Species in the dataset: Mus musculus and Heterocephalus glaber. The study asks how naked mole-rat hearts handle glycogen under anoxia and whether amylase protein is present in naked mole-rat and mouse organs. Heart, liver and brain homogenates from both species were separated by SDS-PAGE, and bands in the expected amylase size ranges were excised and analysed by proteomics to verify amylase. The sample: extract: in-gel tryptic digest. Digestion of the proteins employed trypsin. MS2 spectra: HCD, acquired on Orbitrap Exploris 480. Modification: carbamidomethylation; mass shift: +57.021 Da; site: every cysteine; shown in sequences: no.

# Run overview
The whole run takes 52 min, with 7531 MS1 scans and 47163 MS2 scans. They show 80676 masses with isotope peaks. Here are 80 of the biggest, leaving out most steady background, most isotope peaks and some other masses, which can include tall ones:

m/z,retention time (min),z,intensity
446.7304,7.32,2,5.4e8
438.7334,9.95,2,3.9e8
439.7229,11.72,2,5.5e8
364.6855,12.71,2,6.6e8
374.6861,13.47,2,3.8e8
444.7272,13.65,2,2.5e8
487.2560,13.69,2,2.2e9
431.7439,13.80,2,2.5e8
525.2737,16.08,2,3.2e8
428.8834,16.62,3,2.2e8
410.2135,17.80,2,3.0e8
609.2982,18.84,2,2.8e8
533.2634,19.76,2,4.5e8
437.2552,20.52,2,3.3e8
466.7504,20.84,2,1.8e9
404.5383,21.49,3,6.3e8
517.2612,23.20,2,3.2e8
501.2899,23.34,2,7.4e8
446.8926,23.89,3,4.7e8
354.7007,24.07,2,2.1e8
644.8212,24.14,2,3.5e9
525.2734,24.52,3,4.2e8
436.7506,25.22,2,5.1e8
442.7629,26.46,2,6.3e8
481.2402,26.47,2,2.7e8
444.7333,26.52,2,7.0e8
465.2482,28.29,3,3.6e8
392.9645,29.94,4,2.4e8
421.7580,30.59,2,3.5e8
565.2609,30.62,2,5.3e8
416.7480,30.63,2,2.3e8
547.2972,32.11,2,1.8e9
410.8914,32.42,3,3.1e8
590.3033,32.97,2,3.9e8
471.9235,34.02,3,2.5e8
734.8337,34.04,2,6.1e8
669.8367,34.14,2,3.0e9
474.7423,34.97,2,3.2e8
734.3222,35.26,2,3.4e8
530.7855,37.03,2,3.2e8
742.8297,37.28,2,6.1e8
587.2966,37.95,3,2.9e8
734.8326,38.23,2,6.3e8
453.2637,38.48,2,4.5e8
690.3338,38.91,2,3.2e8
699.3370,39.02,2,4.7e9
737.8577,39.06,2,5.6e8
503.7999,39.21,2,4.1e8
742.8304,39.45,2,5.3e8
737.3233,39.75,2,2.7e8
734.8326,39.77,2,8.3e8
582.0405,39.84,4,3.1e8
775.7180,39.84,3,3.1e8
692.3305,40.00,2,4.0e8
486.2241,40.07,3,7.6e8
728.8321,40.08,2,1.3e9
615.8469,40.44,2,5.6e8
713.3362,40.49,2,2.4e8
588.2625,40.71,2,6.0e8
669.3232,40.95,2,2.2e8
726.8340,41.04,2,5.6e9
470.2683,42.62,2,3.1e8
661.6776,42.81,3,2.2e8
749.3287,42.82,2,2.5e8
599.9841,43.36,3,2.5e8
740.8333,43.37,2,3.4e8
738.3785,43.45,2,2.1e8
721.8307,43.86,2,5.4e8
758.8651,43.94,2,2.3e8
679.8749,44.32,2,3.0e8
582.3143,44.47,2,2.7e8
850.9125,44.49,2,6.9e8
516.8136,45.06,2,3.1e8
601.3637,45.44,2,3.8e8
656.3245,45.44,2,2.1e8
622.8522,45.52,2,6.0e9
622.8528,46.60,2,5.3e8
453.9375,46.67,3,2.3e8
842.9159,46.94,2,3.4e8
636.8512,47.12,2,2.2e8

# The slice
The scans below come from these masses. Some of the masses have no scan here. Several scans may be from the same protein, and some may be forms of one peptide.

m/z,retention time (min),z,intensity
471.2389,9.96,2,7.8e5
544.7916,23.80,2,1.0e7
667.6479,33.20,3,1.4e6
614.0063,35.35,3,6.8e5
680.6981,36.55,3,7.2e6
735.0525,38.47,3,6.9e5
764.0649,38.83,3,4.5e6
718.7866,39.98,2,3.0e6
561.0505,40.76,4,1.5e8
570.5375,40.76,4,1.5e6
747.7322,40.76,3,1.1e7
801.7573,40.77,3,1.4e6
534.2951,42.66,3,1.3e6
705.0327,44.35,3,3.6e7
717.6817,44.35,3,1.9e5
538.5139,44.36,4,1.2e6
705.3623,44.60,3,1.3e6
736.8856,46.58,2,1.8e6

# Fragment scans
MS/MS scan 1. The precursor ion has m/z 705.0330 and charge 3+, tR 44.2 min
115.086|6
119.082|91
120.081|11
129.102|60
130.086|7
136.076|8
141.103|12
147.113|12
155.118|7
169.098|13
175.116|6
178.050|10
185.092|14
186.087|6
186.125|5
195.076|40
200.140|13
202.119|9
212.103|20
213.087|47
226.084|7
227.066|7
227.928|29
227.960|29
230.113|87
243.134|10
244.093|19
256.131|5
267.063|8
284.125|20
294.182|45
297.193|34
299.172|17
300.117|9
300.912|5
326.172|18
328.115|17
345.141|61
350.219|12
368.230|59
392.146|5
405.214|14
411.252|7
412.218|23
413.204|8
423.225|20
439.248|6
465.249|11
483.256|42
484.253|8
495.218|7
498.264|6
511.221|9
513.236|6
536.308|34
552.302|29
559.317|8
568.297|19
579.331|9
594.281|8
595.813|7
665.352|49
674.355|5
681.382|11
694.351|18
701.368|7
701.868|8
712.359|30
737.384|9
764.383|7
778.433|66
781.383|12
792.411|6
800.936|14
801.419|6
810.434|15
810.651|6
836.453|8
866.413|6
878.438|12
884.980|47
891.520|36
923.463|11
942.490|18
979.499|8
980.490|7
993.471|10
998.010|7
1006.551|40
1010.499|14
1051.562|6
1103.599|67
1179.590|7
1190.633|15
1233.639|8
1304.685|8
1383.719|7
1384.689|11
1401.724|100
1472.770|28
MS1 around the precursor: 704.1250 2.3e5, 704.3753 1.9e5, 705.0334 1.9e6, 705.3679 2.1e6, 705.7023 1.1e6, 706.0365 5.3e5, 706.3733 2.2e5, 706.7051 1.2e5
Rank 1: TQDPAKAPNSPDILEIEFK, 99%
Protein: Argininosuccinate synthase (GW7_16540, G5AMV5, Heterocephalus glaber)
Peak labels: imm(F) = 120.081; y1-H2O = 129.102; y1-NH3 = 130.086; PA-CO internal = 141.103; y1 = 147.113; PA internal = 169.098; SP internal = 185.092; AK internal = 200.140; a2 = 202.119; b2-H2O = 212.103; b2-NH3 = 213.087; b2 = 230.113; LE internal = 243.134; QD internal = 244.093; DPA internal = 284.125; y2 = 294.182; PAK internal = 297.193; SPD internal = 300.117; PDI internal = 326.172; b3-NH3 = 328.115; b3 = 345.141; PAKA internal = 368.230; b8^2+ = 405.214; DPAK internal = 412.218; SPDI internal = 413.204; y3 = 423.225; b5-H2O = 495.218; b5 = 513.236; y4 = 536.308; y9^2+ = 552.302; PDILE internal = 568.297; y10^2+ = 595.813; y5 = 665.352; PDILEI internal = 681.382; b7-H2O = 694.351; y12^2+ = 701.368; y12^2+ M+1 = 701.868; b7 = 712.359; y6 = 778.433; y14-NH3^2+ = 792.411; y14^2+ = 800.936; y15^2+ = 836.453; y16^2+ = 884.980; y7 = 891.520; b9 = 923.463; y17^2+ = 942.490; b10-NH3 = 993.471; y18-NH3^2+ = 998.010; y8 = 1006.551; b10 = 1010.499; y9 = 1103.599; y10 = 1190.633; y11 = 1304.685; y12-H2O = 1383.719; y12-NH3 = 1384.689; y12 = 1401.724; y13 = 1472.770

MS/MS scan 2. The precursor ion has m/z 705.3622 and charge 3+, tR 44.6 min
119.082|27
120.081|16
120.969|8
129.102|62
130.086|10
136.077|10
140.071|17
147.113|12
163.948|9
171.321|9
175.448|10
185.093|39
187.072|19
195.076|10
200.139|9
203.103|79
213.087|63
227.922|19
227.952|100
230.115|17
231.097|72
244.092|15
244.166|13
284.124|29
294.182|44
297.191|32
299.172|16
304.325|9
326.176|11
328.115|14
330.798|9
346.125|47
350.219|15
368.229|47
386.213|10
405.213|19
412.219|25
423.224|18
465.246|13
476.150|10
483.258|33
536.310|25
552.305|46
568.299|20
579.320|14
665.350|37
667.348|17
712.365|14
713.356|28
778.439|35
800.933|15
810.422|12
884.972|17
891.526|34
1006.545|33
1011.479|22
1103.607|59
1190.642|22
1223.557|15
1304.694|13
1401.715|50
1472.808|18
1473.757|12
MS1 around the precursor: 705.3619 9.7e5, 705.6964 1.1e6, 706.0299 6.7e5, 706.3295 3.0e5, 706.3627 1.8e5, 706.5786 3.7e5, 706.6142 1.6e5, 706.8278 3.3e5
Against scan 1, the neutral mass is about 0.99 Da heavier. The peaks in common include scan 1's y8, y9, y9^2+, y10, y11, y12, y14^2+ and y16^2+. Shifted by that mass: scan 1's b2 to 231.097, b3 to 346.125, b7 to 713.356, b10 to 1011.479.
Rank 1: TQ(+0.98)DPAKAPNSPDILEIEFK, 95%
Protein: Argininosuccinate synthase (GW7_16540, G5AMV5, Heterocephalus glaber)
Peak labels: imm(F) = 120.081; y1-H2O = 129.102; y1-NH3 = 130.086; y1 = 147.113; SP internal = 185.093; AK internal = 200.139; a2 = 203.103; b2-H2O = 213.087; b2 = 231.097; DPA internal = 284.124; y2 = 294.182; PAK internal = 297.191; b3-H2O = 328.115; b3 = 346.125; PAKA internal = 368.229; y3-H2O = 405.213; DPAK internal = 412.219; y3 = 423.224; y4 = 536.310; y9^2+ = 552.305; PDILE internal = 568.299; y5 = 665.350; b7 = 713.356; y6 = 778.439; y14^2+ = 800.933; y16^2+ = 884.972; y7 = 891.526; y8 = 1006.545; b10 = 1011.479; y9 = 1103.607; y10 = 1190.642; b12 = 1223.557; y11 = 1304.694; y12 = 1401.715

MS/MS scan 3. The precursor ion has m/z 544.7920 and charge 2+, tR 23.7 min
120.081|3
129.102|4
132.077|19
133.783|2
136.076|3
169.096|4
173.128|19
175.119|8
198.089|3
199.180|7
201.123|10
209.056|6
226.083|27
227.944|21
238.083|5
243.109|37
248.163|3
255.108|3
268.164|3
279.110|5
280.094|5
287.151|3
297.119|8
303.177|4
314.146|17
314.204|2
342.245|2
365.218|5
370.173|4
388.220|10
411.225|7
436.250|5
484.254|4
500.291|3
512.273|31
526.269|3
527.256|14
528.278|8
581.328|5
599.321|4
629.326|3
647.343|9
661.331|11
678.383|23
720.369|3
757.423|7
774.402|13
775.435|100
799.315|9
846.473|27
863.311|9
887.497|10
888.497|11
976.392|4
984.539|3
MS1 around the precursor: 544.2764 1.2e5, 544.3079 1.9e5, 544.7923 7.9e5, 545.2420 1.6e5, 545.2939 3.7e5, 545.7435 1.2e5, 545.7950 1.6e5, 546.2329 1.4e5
Rank 1: NQAPPGLYTK, 99%
Protein: Argininosuccinate synthase (GW7_16540, G5AMV5, Heterocephalus glaber)
Peak labels: y1-H2O = 129.102; imm(Y) = 136.076; AP internal = 169.096; b2-NH3 = 226.083; b2 = 243.109; y2 = 248.163; PGL internal = 268.164; b3-NH3 = 297.119; b3 = 314.146; PPGL internal = 365.218; y7^2+ = 388.220; y3 = 411.225; PPGLY internal = 528.278; y5 = 581.328; PPGLYT internal = 629.326; b7-NH3 = 661.331; y6 = 678.383; y7-H2O = 757.423; y7 = 775.435; y8 = 846.473

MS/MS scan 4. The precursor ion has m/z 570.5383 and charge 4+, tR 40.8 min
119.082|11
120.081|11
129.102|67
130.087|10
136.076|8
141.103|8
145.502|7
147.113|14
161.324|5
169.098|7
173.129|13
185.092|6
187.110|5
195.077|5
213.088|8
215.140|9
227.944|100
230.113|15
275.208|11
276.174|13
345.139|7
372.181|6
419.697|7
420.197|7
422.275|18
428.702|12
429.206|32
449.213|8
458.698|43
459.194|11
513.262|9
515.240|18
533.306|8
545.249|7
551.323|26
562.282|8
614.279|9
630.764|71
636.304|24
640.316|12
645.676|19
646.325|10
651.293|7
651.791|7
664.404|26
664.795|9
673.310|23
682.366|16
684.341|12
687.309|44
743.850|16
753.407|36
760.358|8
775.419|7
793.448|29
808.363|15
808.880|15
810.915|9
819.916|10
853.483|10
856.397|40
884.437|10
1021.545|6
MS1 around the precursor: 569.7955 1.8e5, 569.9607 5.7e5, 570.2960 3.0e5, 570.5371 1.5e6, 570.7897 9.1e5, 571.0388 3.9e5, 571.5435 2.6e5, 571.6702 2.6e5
Relative to scan 1, the neutral mass is about 166.05 Da heavier. Shared peaks include that scan's b2, b3 and y1.
Rank 1: TQDPAKAPNSPDILEIEFKK with a calcium ion in place of two protons (+37.947 Da); the site is not settled, 90%
Protein: Argininosuccinate synthase (GW7_16540, G5AMV5, Heterocephalus glaber)
Peak labels: imm(F) = 120.081; y1-H2O = 129.102; y1-NH3 = 130.087; y1 = 147.113; b2-NH3 = 213.088; b2 = 230.113; y2 = 275.208; b3 = 345.139; y3 = 422.275; y18^4+ = 513.262; y4-H2O = 533.306; y4 = 551.323; b12^2+ = 630.764; y17^3+ = 645.676; y5 = 664.404; b13^2+ = 687.309; b14^2+ = 743.850; y6 = 793.448; b15^2+ = 808.363; y14-H2O^2+ = 810.915; y14^2+ = 819.916; b16-NH3^2+ = 856.397

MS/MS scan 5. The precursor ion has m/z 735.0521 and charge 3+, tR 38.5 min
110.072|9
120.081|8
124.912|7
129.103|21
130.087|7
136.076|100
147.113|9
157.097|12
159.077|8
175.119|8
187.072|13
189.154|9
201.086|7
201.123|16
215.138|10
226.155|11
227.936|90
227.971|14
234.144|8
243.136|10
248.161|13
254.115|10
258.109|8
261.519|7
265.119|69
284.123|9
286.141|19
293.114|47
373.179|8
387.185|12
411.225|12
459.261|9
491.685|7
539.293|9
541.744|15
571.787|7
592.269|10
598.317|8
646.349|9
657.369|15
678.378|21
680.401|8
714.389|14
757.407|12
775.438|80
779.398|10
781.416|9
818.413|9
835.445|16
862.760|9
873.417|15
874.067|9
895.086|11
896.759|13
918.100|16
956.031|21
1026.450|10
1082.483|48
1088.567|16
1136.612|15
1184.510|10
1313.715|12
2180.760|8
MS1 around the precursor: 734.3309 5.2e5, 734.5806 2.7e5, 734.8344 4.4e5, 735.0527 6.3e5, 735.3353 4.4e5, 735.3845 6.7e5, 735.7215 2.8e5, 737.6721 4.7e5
Relative to scan 3, the neutral mass is about 1114.57 Da heavier. The peaks in common include that scan's y2, y3, y6 and y7.
Rank 1: YEAGILENPKNQAPPGLYTK, 99%
Protein: Argininosuccinate synthase (GW7_16540, G5AMV5, Heterocephalus glaber)
Peak labels: y1-H2O = 129.103; y1-NH3 = 130.087; imm(Y) = 136.076; y1 = 147.113; EA internal = 201.086; LE-CO internal = 215.138; PK internal = 226.155; LE internal = 243.136; y2 = 248.161; EAG internal = 258.109; a2 = 265.119; b2 = 293.114; y3 = 411.225; PKNQA internal = 539.293; y12^2+ = 657.369; y6 = 678.378; y13^2+ = 714.389; y7 = 775.438; y15^2+ = 835.445; y18^2+ = 956.031; y10 = 1088.567; y12 = 1313.715

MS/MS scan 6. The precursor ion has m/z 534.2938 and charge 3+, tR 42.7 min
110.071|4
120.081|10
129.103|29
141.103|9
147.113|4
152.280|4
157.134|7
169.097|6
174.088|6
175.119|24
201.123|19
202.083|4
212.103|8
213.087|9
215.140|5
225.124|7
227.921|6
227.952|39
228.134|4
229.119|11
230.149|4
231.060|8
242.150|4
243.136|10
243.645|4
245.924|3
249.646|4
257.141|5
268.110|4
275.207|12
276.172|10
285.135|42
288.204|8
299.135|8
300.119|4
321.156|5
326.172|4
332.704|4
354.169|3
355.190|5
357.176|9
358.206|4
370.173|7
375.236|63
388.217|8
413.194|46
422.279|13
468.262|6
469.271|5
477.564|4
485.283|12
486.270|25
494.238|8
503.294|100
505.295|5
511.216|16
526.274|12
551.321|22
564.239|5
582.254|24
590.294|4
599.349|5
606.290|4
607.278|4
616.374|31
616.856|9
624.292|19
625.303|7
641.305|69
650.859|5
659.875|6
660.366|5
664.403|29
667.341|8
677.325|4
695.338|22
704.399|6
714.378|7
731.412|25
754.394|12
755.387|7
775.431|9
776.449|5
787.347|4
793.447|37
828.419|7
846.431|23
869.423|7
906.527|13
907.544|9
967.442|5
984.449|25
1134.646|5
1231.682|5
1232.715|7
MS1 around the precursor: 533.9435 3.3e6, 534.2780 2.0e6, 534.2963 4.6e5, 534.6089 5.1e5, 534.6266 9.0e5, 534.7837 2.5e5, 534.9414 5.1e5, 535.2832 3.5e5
Against scan 4, this peptide measures about 678.26 Da lighter. Shared peaks include scan 4's y1, y2, y3, y4, y5 and y6.
Rank 1: APNSPDILEIEFKK, 99%
Protein: Argininosuccinate synthase (GW7_16540, G5AMV5, Heterocephalus glaber)
Peak labels: imm(F) = 120.081; y1-H2O = 129.103; a2 = 141.103; y1 = 147.113; b2 = 169.097; y2 = 275.207; PNS internal = 299.135; SPD internal = 300.119; PDI internal = 326.172; y5^2+ = 332.704; b4 = 370.173; y6-H2O^2+ = 388.217; y3 = 422.279; PNSPD internal = 511.216; y4 = 551.321; b6-H2O = 564.239; b6 = 582.254; y11-H2O^2+ = 650.859; y11^2+ = 659.875; y5 = 664.403; a7 = 667.341; b7-H2O = 677.325; b7 = 695.338; y6-H2O = 775.431; y6 = 793.447; y7 = 906.527; y9 = 1134.646; y10 = 1231.682
Likely also present: FHQLDIDDLQSIR, 3+, precursor 533.94. Ions: y1 = 175.119; b2 = 285.135; y2 = 288.204; y3 = 375.236; b3 = 413.194; y4 = 503.294; b5 = 641.305; y6 = 731.412; b6 = 754.394; y7 = 846.431; b7 = 869.423; b8 = 984.449

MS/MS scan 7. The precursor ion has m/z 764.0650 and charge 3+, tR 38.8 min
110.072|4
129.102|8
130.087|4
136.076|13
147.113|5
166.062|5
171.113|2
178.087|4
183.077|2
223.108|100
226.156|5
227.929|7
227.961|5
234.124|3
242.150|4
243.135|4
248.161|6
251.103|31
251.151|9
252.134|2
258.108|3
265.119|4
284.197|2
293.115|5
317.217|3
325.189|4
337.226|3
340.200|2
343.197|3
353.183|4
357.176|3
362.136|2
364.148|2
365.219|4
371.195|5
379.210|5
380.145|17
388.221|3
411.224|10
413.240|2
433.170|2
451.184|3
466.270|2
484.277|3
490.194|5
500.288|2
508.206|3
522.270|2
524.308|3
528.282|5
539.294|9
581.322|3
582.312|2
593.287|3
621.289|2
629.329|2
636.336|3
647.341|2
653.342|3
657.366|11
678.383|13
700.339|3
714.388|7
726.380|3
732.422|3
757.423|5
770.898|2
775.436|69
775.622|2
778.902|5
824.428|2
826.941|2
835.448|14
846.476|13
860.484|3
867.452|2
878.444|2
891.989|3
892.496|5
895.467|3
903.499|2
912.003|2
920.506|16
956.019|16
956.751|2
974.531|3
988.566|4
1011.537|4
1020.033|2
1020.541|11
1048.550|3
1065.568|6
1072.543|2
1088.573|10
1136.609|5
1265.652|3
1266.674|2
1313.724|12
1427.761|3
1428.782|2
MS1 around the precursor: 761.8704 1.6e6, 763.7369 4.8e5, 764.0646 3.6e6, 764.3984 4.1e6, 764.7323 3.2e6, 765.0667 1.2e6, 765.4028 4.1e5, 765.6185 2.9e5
Compared with scan 5, this peptide measures about 87.04 Da heavier. Recurring here: that scan's y6, y7, y10, y12, y12^2+, y13^2+, y15^2+ and y18^2+. Shifted by that mass: scan 5's b2 to 380.145 (b3 here).
Rank 1: SYEAGILENPKNQAPPGLYTK, 99%
Protein: Argininosuccinate synthase (GW7_16540, G5AMV5, Heterocephalus glaber)
Peak labels: y1-H2O = 129.102; y1-NH3 = 130.087; imm(Y) = 136.076; y1 = 147.113; GI internal = 171.113; a2 = 223.108; PK internal = 226.156; AGI internal = 242.150; LE internal = 243.135; y2 = 248.161; b2 = 251.103; PPG internal = 252.134; EAG internal = 258.108; YT internal = 265.119; GIL internal = 284.197; YE internal = 293.115; NPK internal = 340.200; LEN internal = 357.176; b3-H2O = 362.136; YEA internal = 364.148; PPGL internal = 365.219; EAGI internal = 371.195; b3 = 380.145; y7^2+ = 388.221; y3 = 411.224; GILE internal = 413.240; b4-H2O = 433.170; b4 = 451.184; b5-H2O = 490.194; b5 = 508.206; y4 = 524.308; PPGLY internal = 528.282; PKNQA internal = 539.294; y5 = 581.322; b11-NH3^2+ = 593.287; b6 = 621.289; PPGLYT internal = 629.329; y12^2+ = 657.366; y6 = 678.383; y13^2+ = 714.388; y7-H2O = 757.423; y7 = 775.436; y14^2+ = 778.902; y15-NH3^2+ = 826.941; y15^2+ = 835.448; y8 = 846.476; y16^2+ = 891.989; y16^2+ M+1 = 892.496; y17^2+ = 920.506; y18^2+ = 956.019; y9 = 974.531; y19-H2O^2+ = 1011.537; y19^2+ = 1020.541; b20^2+ = 1072.543; y10 = 1088.573; y12 = 1313.724; y13 = 1427.761

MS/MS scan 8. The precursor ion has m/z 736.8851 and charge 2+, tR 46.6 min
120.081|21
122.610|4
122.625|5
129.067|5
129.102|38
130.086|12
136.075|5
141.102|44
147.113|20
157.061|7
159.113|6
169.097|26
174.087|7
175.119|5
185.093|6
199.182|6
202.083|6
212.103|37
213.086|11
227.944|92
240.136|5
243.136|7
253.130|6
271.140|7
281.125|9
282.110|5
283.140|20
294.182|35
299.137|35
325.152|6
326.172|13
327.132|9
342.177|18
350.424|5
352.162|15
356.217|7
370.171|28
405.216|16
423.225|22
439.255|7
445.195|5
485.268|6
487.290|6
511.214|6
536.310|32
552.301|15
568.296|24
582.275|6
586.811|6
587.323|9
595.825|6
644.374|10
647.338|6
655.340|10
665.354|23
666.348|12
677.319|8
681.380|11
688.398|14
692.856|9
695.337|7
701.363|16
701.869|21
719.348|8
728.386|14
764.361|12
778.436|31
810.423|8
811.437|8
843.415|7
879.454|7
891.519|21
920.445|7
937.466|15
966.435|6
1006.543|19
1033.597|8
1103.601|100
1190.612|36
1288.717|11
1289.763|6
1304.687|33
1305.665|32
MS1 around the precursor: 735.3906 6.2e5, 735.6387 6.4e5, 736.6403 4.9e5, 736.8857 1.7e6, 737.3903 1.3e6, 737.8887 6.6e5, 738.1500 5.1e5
Against scan 6, this peptide measures about 128.10 Da lighter. Shared peaks include scan 6's b2, b4, b7 and y1. Shifted by that mass: that scan's y3 to 294.182 (y2 here), y4 to 423.225 (y3 here), y5 to 536.310 (y4 here), y6 to 665.354 (y5 here), y7 to 778.436 (y6 here).
Rank 1: APNSPDILEIEFK, 99%
Protein: Argininosuccinate synthase (GW7_16540, G5AMV5, Heterocephalus glaber)
Peak labels: imm(F) = 120.081; y1-H2O = 129.102; y1-NH3 = 130.086; a2 = 141.102; y1 = 147.113; b2 = 169.097; NS-CO internal = 174.087; SP internal = 185.093; NS internal = 202.083; PN internal = 212.103; PD internal = 213.086; LE internal = 243.136; PNS-H2O internal = 281.125; b3 = 283.140; y2 = 294.182; PNS internal = 299.137; PDI internal = 326.172; a4 = 342.177; b4-H2O = 352.162; ILE internal = 356.217; b4 = 370.171; y3-H2O = 405.216; y3 = 423.225; PDIL internal = 439.255; PNSPD internal = 511.214; y4 = 536.310; y9^2+ = 552.301; PDILE internal = 568.296; y10-H2O^2+ = 586.811; y10^2+ = 595.825; y5-H2O = 647.338; y5 = 665.354; b7-H2O = 677.319; PDILEI internal = 681.380; y12-NH3^2+ = 692.856; b7 = 695.337; y12^2+ = 701.363; y12^2+ M+1 = 701.869; precursor-NH3^2+ = 728.386; y6 = 778.436; y7 = 891.519; b9-NH3 = 920.445; b9 = 937.466; y8 = 1006.543; y9 = 1103.601; y10 = 1190.612; y11 = 1304.687

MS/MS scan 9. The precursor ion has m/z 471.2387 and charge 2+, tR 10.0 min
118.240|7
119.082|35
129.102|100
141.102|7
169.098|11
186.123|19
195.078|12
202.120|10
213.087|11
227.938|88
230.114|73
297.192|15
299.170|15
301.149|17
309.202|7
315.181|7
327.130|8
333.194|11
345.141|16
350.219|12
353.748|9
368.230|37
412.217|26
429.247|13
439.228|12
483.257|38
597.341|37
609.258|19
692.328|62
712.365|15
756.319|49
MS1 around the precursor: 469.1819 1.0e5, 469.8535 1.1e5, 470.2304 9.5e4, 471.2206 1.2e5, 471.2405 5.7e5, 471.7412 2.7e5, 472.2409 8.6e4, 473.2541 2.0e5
Compared with scan 1, this peptide measures about 1171.61 Da lighter. The peaks in common include scan 1's b2, b3 and b7. Moved by the same mass, divided by the ion's charge: scan 1's y13 to 301.149 (y3 here), y16^2+ to 299.170 (y6^2+ here).
Rank 1: TQDPAKAPN, 98%
Protein: Argininosuccinate synthase (GW7_16540, G5AMV5, Heterocephalus glaber)
Peak labels: a2 = 202.120; b2-NH3 = 213.087; b2 = 230.114; PAK internal = 297.192; y6^2+ = 299.170; y3 = 301.149; b3-H2O = 327.130; b3 = 345.141; PAKA internal = 368.230; y4-NH3 = 412.217; y4 = 429.247; y5-NH3 = 483.257; y6 = 597.341; b7 = 712.365

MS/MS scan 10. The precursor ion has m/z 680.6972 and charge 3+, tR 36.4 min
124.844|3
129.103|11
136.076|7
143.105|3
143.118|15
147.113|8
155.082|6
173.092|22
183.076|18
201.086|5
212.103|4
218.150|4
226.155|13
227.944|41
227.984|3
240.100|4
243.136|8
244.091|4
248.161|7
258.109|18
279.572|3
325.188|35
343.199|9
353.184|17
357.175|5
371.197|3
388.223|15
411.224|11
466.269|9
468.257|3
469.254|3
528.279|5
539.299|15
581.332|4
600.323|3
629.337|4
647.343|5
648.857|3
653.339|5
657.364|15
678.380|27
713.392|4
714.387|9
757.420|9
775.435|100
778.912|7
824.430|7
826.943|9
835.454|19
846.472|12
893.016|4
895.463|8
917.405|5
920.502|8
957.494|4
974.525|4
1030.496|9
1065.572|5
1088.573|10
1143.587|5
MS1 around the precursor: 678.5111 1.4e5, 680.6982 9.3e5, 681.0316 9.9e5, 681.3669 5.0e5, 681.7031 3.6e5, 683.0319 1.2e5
Relative to scan 5, the neutral mass is about 163.06 Da lighter. Recurring here: scan 5's y2, y3, y6, y7, y10, y12^2+, y13^2+ and y15^2+.
Rank 1: EAGILENPKNQAPPGLYTK, 99%
Protein: Argininosuccinate synthase (GW7_16540, G5AMV5, Heterocephalus glaber)
Peak labels: y1-H2O = 129.103; imm(Y) = 136.076; y1 = 147.113; PG internal = 155.082; a2 = 173.092; b2-H2O = 183.076; b2 = 201.086; NP internal = 212.103; PK internal = 226.155; b3-H2O = 240.100; LE internal = 243.136; y2 = 248.161; b3 = 258.109; a4 = 343.199; b4-H2O = 353.184; LEN internal = 357.175; b4 = 371.197; y7^2+ = 388.223; y3 = 411.224; b5-H2O = 466.269; PKNQ internal = 468.257; PPGLY internal = 528.279; PKNQA internal = 539.299; y5 = 581.332; y11-NH3^2+ = 600.323; y12-NH3^2+ = 648.857; y12^2+ = 657.364; y6 = 678.380; y13^2+ = 714.387; y7-H2O = 757.420; y7 = 775.435; y14^2+ = 778.912; b8 = 824.430; y15-NH3^2+ = 826.943; y15^2+ = 835.454; y8 = 846.472; y17^2+ = 920.502; y9-NH3 = 957.494; y9 = 974.525; y10 = 1088.573

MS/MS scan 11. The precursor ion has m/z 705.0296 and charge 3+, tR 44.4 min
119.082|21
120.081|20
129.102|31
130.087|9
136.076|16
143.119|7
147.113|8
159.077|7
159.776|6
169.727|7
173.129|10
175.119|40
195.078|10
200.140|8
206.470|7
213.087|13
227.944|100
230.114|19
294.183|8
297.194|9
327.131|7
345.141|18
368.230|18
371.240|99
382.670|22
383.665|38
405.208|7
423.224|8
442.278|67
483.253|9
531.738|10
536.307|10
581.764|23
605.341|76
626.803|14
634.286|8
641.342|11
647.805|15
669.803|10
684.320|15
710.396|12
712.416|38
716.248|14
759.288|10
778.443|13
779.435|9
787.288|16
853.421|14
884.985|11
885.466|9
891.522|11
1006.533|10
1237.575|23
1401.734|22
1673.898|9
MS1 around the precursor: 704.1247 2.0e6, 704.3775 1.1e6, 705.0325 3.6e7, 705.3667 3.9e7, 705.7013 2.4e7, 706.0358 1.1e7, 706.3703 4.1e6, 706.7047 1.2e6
Same precursor as scan 1 and at about the same time. Shared peaks include scan 1's y2, y3, y4, y6, y7, y8, y12 and y16^2+.
Rank 1: TQDPAKAPNSPDILEIEFK, 90%
Protein: Argininosuccinate synthase (GW7_16540, G5AMV5, Heterocephalus glaber)
Peak labels: imm(F) = 120.081; y1-H2O = 129.102; y1-NH3 = 130.087; y1 = 147.113; b2-NH3 = 213.087; b2 = 230.114; y2 = 294.183; b3-H2O = 327.131; b3 = 345.141; b8^2+ = 405.208; y3 = 423.224; y4 = 536.307; y6 = 778.443; y16^2+ = 884.985; y7 = 891.522; y8 = 1006.533; y12 = 1401.734

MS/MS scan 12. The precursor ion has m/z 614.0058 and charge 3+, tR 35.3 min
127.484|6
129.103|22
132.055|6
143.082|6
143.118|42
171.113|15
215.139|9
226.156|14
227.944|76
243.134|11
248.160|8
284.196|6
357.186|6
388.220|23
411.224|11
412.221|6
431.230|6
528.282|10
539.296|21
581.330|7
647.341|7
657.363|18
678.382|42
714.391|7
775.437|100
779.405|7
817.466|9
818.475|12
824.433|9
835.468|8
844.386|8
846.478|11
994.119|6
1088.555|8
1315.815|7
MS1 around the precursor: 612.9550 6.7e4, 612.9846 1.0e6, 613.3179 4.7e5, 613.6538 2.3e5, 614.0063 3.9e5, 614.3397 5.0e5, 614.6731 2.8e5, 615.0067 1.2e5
Compared with scan 10, the neutral mass is about 200.07 Da lighter. Recurring here: that scan's y3, y5, y6, y7, y7^2+, y8, y12^2+ and y13^2+.
Rank 1: GILENPKNQAPPGLYTK, 99%
Protein: Argininosuccinate synthase (GW7_16540, G5AMV5, Heterocephalus glaber)
Peak labels: y1-H2O = 129.103; a2 = 143.118; b2 = 171.113; LE-CO internal = 215.139; PK internal = 226.156; LE internal = 243.134; y2 = 248.160; b3 = 284.196; y7^2+ = 388.220; y3 = 411.224; PGLY internal = 431.230; PPGLY internal = 528.282; PKNQA internal = 539.296; y5 = 581.330; y12^2+ = 657.363; y6 = 678.382; y13^2+ = 714.391; y7 = 775.437; y8 = 846.478

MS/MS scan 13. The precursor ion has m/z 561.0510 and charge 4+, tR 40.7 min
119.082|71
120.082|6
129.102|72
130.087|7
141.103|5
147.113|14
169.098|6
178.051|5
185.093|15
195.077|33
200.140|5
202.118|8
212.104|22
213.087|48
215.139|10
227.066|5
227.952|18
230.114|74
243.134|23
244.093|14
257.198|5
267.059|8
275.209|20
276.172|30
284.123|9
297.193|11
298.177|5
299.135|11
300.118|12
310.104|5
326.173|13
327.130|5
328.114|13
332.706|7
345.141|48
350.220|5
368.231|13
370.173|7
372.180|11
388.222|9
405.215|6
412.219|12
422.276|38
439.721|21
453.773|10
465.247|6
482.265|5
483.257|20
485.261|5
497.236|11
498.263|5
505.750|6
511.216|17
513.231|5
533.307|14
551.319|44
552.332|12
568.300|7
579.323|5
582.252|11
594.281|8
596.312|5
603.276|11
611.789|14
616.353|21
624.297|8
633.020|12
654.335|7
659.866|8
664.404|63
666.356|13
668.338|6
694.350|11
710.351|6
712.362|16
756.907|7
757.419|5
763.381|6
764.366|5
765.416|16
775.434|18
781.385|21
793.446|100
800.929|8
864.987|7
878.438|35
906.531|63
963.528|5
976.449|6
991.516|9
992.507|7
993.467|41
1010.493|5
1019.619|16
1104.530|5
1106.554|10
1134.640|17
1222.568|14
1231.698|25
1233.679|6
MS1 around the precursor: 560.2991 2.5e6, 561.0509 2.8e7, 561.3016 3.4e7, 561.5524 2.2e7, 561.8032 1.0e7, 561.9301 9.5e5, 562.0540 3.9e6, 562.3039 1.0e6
Relative to scan 4, this peptide measures about 37.95 Da lighter. Recurring here: scan 4's b2, b3, y1, y2, y3, y4, y5 and y6. Shifted by that mass, divided by the ion's charge: that scan's b12^2+ to 611.789, b13^2+ to 668.338, y14^2+ to 800.929, y17^3+ to 633.020.
Rank 1: TQDPAKAPNSPDILEIEFKK, 99%
Protein: Argininosuccinate synthase (GW7_16540, G5AMV5, Heterocephalus glaber)
Peak labels: imm(F) = 120.082; y1-H2O = 129.102; y1-NH3 = 130.087; PA-CO internal = 141.103; y1 = 147.113; PA internal = 169.098; SP internal = 185.093; AK internal = 200.140; a2 = 202.118; b2-H2O = 212.104; b2-NH3 = 213.087; LE-CO internal = 215.139; b2 = 230.114; LE internal = 243.134; QD internal = 244.093; y2-H2O = 257.198; y2 = 275.209; FK internal = 276.172; DPA internal = 284.123; PAK internal = 297.193; PNS internal = 299.135; SPD internal = 300.118; PDI internal = 326.173; b3-H2O = 327.130; b3-NH3 = 328.114; y5^2+ = 332.706; b3 = 345.141; PAKA internal = 368.231; APNS internal = 370.173; EIE internal = 372.180; y6-H2O^2+ = 388.222; b8^2+ = 405.215; DPAK internal = 412.219; y3 = 422.276; y7^2+ = 453.773; LEIE internal = 485.261; b10-NH3^2+ = 497.236; b10^2+ = 505.750; PNSPD internal = 511.216; b5 = 513.231; y4-H2O = 533.307; y4 = 551.319; PDILE internal = 568.300; PAKAPN internal = 579.323; b12-NH3^2+ = 603.276; b12^2+ = 611.789; y10^2+ = 616.353; b6-NH3 = 624.297; y17^3+ = 633.020; y11^2+ = 659.866; y5 = 664.404; b13^2+ = 668.338; b7-H2O = 694.350; b7 = 712.362; y13-NH3^2+ = 756.907; y13^2+ = 765.416; y6-H2O = 775.434; y6 = 793.446; y14^2+ = 800.929; y15^2+ = 864.987; y7 = 906.531; b10-NH3 = 993.467; b10 = 1010.493; y8 = 1019.619; y9 = 1134.640; b12 = 1222.568; y10 = 1231.698

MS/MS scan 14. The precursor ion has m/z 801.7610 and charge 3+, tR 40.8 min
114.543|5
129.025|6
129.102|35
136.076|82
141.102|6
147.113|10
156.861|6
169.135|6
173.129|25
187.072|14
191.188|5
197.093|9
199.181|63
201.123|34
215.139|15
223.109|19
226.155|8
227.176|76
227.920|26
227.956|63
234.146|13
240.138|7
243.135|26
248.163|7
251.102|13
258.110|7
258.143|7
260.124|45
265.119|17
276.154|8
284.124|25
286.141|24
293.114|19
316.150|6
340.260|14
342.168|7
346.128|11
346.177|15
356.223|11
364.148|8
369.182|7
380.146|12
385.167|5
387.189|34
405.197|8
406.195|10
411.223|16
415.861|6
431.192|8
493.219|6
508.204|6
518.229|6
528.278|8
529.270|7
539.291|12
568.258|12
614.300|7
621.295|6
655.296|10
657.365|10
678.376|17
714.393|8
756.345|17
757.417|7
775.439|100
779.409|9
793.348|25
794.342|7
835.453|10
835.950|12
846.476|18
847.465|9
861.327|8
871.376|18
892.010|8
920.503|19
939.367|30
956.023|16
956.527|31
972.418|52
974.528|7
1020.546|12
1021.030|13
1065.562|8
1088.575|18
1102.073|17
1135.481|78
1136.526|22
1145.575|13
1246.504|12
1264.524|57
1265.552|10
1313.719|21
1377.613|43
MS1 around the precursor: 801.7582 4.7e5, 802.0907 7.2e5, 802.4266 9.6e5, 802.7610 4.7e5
Relative to scan 7, the neutral mass is about 113.09 Da heavier. Shared peaks include scan 7's y10, y12, y12^2+, y13^2+, y15^2+, y17^2+, y18^2+ and y19^2+. Moved by the same mass: that scan's b5 to 621.295 (b6 here).
Rank 1: ISYEAGILENPKNQAPPGLYTK, 99%
Protein: Argininosuccinate synthase (GW7_16540, G5AMV5, Heterocephalus glaber)
Peak labels: y1-H2O = 129.102; imm(Y) = 136.076; y1 = 147.113; a2 = 173.129; b2 = 201.123; y2 = 248.163; EAG internal = 258.110; b3-H2O = 346.177; YEA internal = 364.148; SYE internal = 380.146; y3 = 411.223; PKNQA internal = 539.291; b6 = 621.295; y12^2+ = 657.365; y6 = 678.376; y13^2+ = 714.393; y7-H2O = 757.417; y7 = 775.439; b14^2+ = 779.409; y15^2+ = 835.453; y15^2+ M+1 = 835.950; y8 = 846.476; b8 = 847.465; y17^2+ = 920.503; y18^2+ = 956.023; y9-H2O = 956.527; y9 = 974.528; y19^2+ = 1020.546; y10 = 1088.575; y20^2+ = 1102.073; y21^2+ = 1145.575; y12 = 1313.719

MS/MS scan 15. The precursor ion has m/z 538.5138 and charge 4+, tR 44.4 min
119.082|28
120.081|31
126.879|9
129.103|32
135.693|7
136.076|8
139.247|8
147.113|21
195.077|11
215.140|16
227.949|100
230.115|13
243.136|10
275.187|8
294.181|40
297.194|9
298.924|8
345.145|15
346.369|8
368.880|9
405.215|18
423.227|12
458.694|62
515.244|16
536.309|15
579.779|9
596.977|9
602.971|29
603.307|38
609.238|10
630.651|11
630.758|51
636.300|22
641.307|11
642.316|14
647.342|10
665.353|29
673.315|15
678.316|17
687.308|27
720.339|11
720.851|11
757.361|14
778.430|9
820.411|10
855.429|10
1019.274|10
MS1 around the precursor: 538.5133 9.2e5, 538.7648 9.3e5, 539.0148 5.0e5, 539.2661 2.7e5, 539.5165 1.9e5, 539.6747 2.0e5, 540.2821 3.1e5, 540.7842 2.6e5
Relative to scan 1, this peptide measures about 37.95 Da heavier. The peaks in common include scan 1's b3, b8^2+, y1, y2, y3, y4, y5 and y6. Shifted by that mass, divided by the ion's charge: that scan's y12^2+ to 720.339, y15^2+ to 855.429.
Rank 1: TQDPAKAPNSPDILEIEFK and a calcium ion in place of two protons (+37.947 Da), position not fixed by the fragments, 90%
Protein: Argininosuccinate synthase (GW7_16540, G5AMV5, Heterocephalus glaber)
Peak labels: imm(F) = 120.081; y1-H2O = 129.103; y1 = 147.113; b2 = 230.115; y2 = 294.181; PAK internal = 297.194; b3 = 345.145; b8^2+ = 405.215; y3 = 423.227; y4 = 536.309; y16^3+ = 602.971; y16^3+ M+1 = 603.307; b12^2+ = 630.758; y17^3+ = 641.307; y5-H2O = 647.342; y5 = 665.353; b13^2+ = 687.308; y12^2+ = 720.339; y6 = 778.430; y15^2+ = 855.429

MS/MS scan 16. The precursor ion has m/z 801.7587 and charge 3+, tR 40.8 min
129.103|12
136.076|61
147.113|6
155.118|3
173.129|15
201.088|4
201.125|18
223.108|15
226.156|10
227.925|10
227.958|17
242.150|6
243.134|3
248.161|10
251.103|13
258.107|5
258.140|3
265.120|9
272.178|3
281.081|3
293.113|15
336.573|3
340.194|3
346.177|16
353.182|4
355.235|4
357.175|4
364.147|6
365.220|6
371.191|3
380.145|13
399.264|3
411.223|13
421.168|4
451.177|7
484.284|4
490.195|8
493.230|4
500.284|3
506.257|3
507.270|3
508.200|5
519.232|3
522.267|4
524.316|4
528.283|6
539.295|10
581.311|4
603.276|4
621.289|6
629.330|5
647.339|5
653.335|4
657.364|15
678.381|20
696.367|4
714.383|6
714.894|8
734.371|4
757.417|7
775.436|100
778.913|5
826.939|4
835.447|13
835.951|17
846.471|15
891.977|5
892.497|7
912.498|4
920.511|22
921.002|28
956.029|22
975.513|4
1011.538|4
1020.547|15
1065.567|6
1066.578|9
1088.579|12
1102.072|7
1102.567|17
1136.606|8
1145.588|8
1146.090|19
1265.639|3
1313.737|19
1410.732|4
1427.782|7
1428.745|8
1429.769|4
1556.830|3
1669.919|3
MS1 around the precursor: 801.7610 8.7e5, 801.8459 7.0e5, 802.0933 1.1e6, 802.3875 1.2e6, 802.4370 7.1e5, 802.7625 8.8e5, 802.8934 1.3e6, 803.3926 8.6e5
Same precursor as scan 14 and at about the same time. Shared peaks include scan 14's y12^2+, y13^2+, y15^2+, y17^2+, y18^2+, y19^2+, y20^2+ and y21^2+.
Rank 1: ISYEAGILENPKNQAPPGLYTK, 99%
Protein: Argininosuccinate synthase (GW7_16540, G5AMV5, Heterocephalus glaber)
Peak labels: y1-H2O = 129.103; imm(Y) = 136.076; y1 = 147.113; a2 = 173.129; EA internal = 201.088; b2 = 201.125; SY-CO internal = 223.108; PK internal = 226.156; AGI internal = 242.150; LE internal = 243.134; y2 = 248.161; SY internal = 251.103; EAG internal = 258.107; YT internal = 265.120; YE internal = 293.113; b3-H2O = 346.177; AGIL internal = 355.235; LEN internal = 357.175; PPGL internal = 365.220; EAGI internal = 371.191; SYE internal = 380.145; y3 = 411.223; b4 = 493.230; y4 = 524.316; PPGLY internal = 528.283; PKNQA internal = 539.295; b6-H2O = 603.276; b6 = 621.289; PPGLYT internal = 629.330; y12^2+ = 657.364; y6 = 678.381; y13^2+ = 714.383; b7 = 734.371; y7-H2O = 757.417; y7 = 775.436; y14^2+ = 778.913; y15-NH3^2+ = 826.939; y15^2+ = 835.447; y15^2+ M+1 = 835.951; y8 = 846.471; y16^2+ = 891.977; y17^2+ = 920.511; y18^2+ = 956.029; y19-H2O^2+ = 1011.538; y19^2+ = 1020.547; y10 = 1088.579; y20^2+ = 1102.072; y21-H2O^2+ = 1136.606; y21^2+ = 1145.588; y21^2+ M+1 = 1146.090; y12 = 1313.737; y13-NH3 = 1410.732; y13 = 1427.782; y14 = 1556.830; y15 = 1669.919

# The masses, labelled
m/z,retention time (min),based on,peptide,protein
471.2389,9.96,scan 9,TQDPAKAPN,Argininosuccinate synthase (G5AMV5)
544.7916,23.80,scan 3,NQAPPGLYTK,Argininosuccinate synthase (G5AMV5)
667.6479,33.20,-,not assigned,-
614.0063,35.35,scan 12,GILENPKNQAPPGLYTK,Argininosuccinate synthase (G5AMV5)
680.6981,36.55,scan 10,EAGILENPKNQAPPGLYTK,Argininosuccinate synthase (G5AMV5)
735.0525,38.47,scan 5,YEAGILENPKNQAPPGLYTK,Argininosuccinate synthase (G5AMV5)
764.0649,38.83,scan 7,SYEAGILENPKNQAPPGLYTK,Argininosuccinate synthase (G5AMV5)
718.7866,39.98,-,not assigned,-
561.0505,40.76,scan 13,TQDPAKAPNSPDILEIEFKK,Argininosuccinate synthase (G5AMV5)
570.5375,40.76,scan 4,TQDPAKAPNSPDILEIEFKK + a calcium ion in place of two protons (+37.947 Da) (site open),Argininosuccinate synthase (G5AMV5)
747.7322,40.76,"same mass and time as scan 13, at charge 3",TQDPAKAPNSPDILEIEFKK,Argininosuccinate synthase (G5AMV5)
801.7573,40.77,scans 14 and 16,ISYEAGILENPKNQAPPGLYTK,Argininosuccinate synthase (G5AMV5)
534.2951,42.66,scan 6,APNSPDILEIEFKK,Argininosuccinate synthase (G5AMV5)
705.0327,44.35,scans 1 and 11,TQDPAKAPNSPDILEIEFK,Argininosuccinate synthase (G5AMV5)
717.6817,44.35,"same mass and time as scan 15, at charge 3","TQDPAKAPNSPDILEIEFK, carrying a calcium ion in place of two protons (+37.947 Da) at an undetermined site",Argininosuccinate synthase (G5AMV5)
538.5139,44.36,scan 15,TQDPAKAPNSPDILEIEFK with a calcium ion in place of two protons (+37.947 Da) (unlocalised),Argininosuccinate synthase (G5AMV5)
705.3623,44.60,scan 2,TQ(+0.98)DPAKAPNSPDILEIEFK,Argininosuccinate synthase (G5AMV5)
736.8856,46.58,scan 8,APNSPDILEIEFK,Argininosuccinate synthase (G5AMV5)

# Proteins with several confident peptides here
- Scans 1, 2, 3, 4, 5, 6, 7, 8, 9, 10, 11, 12, 13, 14, 15 and 16: 11 peptides of Argininosuccinate synthase (GW7_16540, G5AMV5, Heterocephalus glaber). These scans cover residues 238-279 of its 490 residues.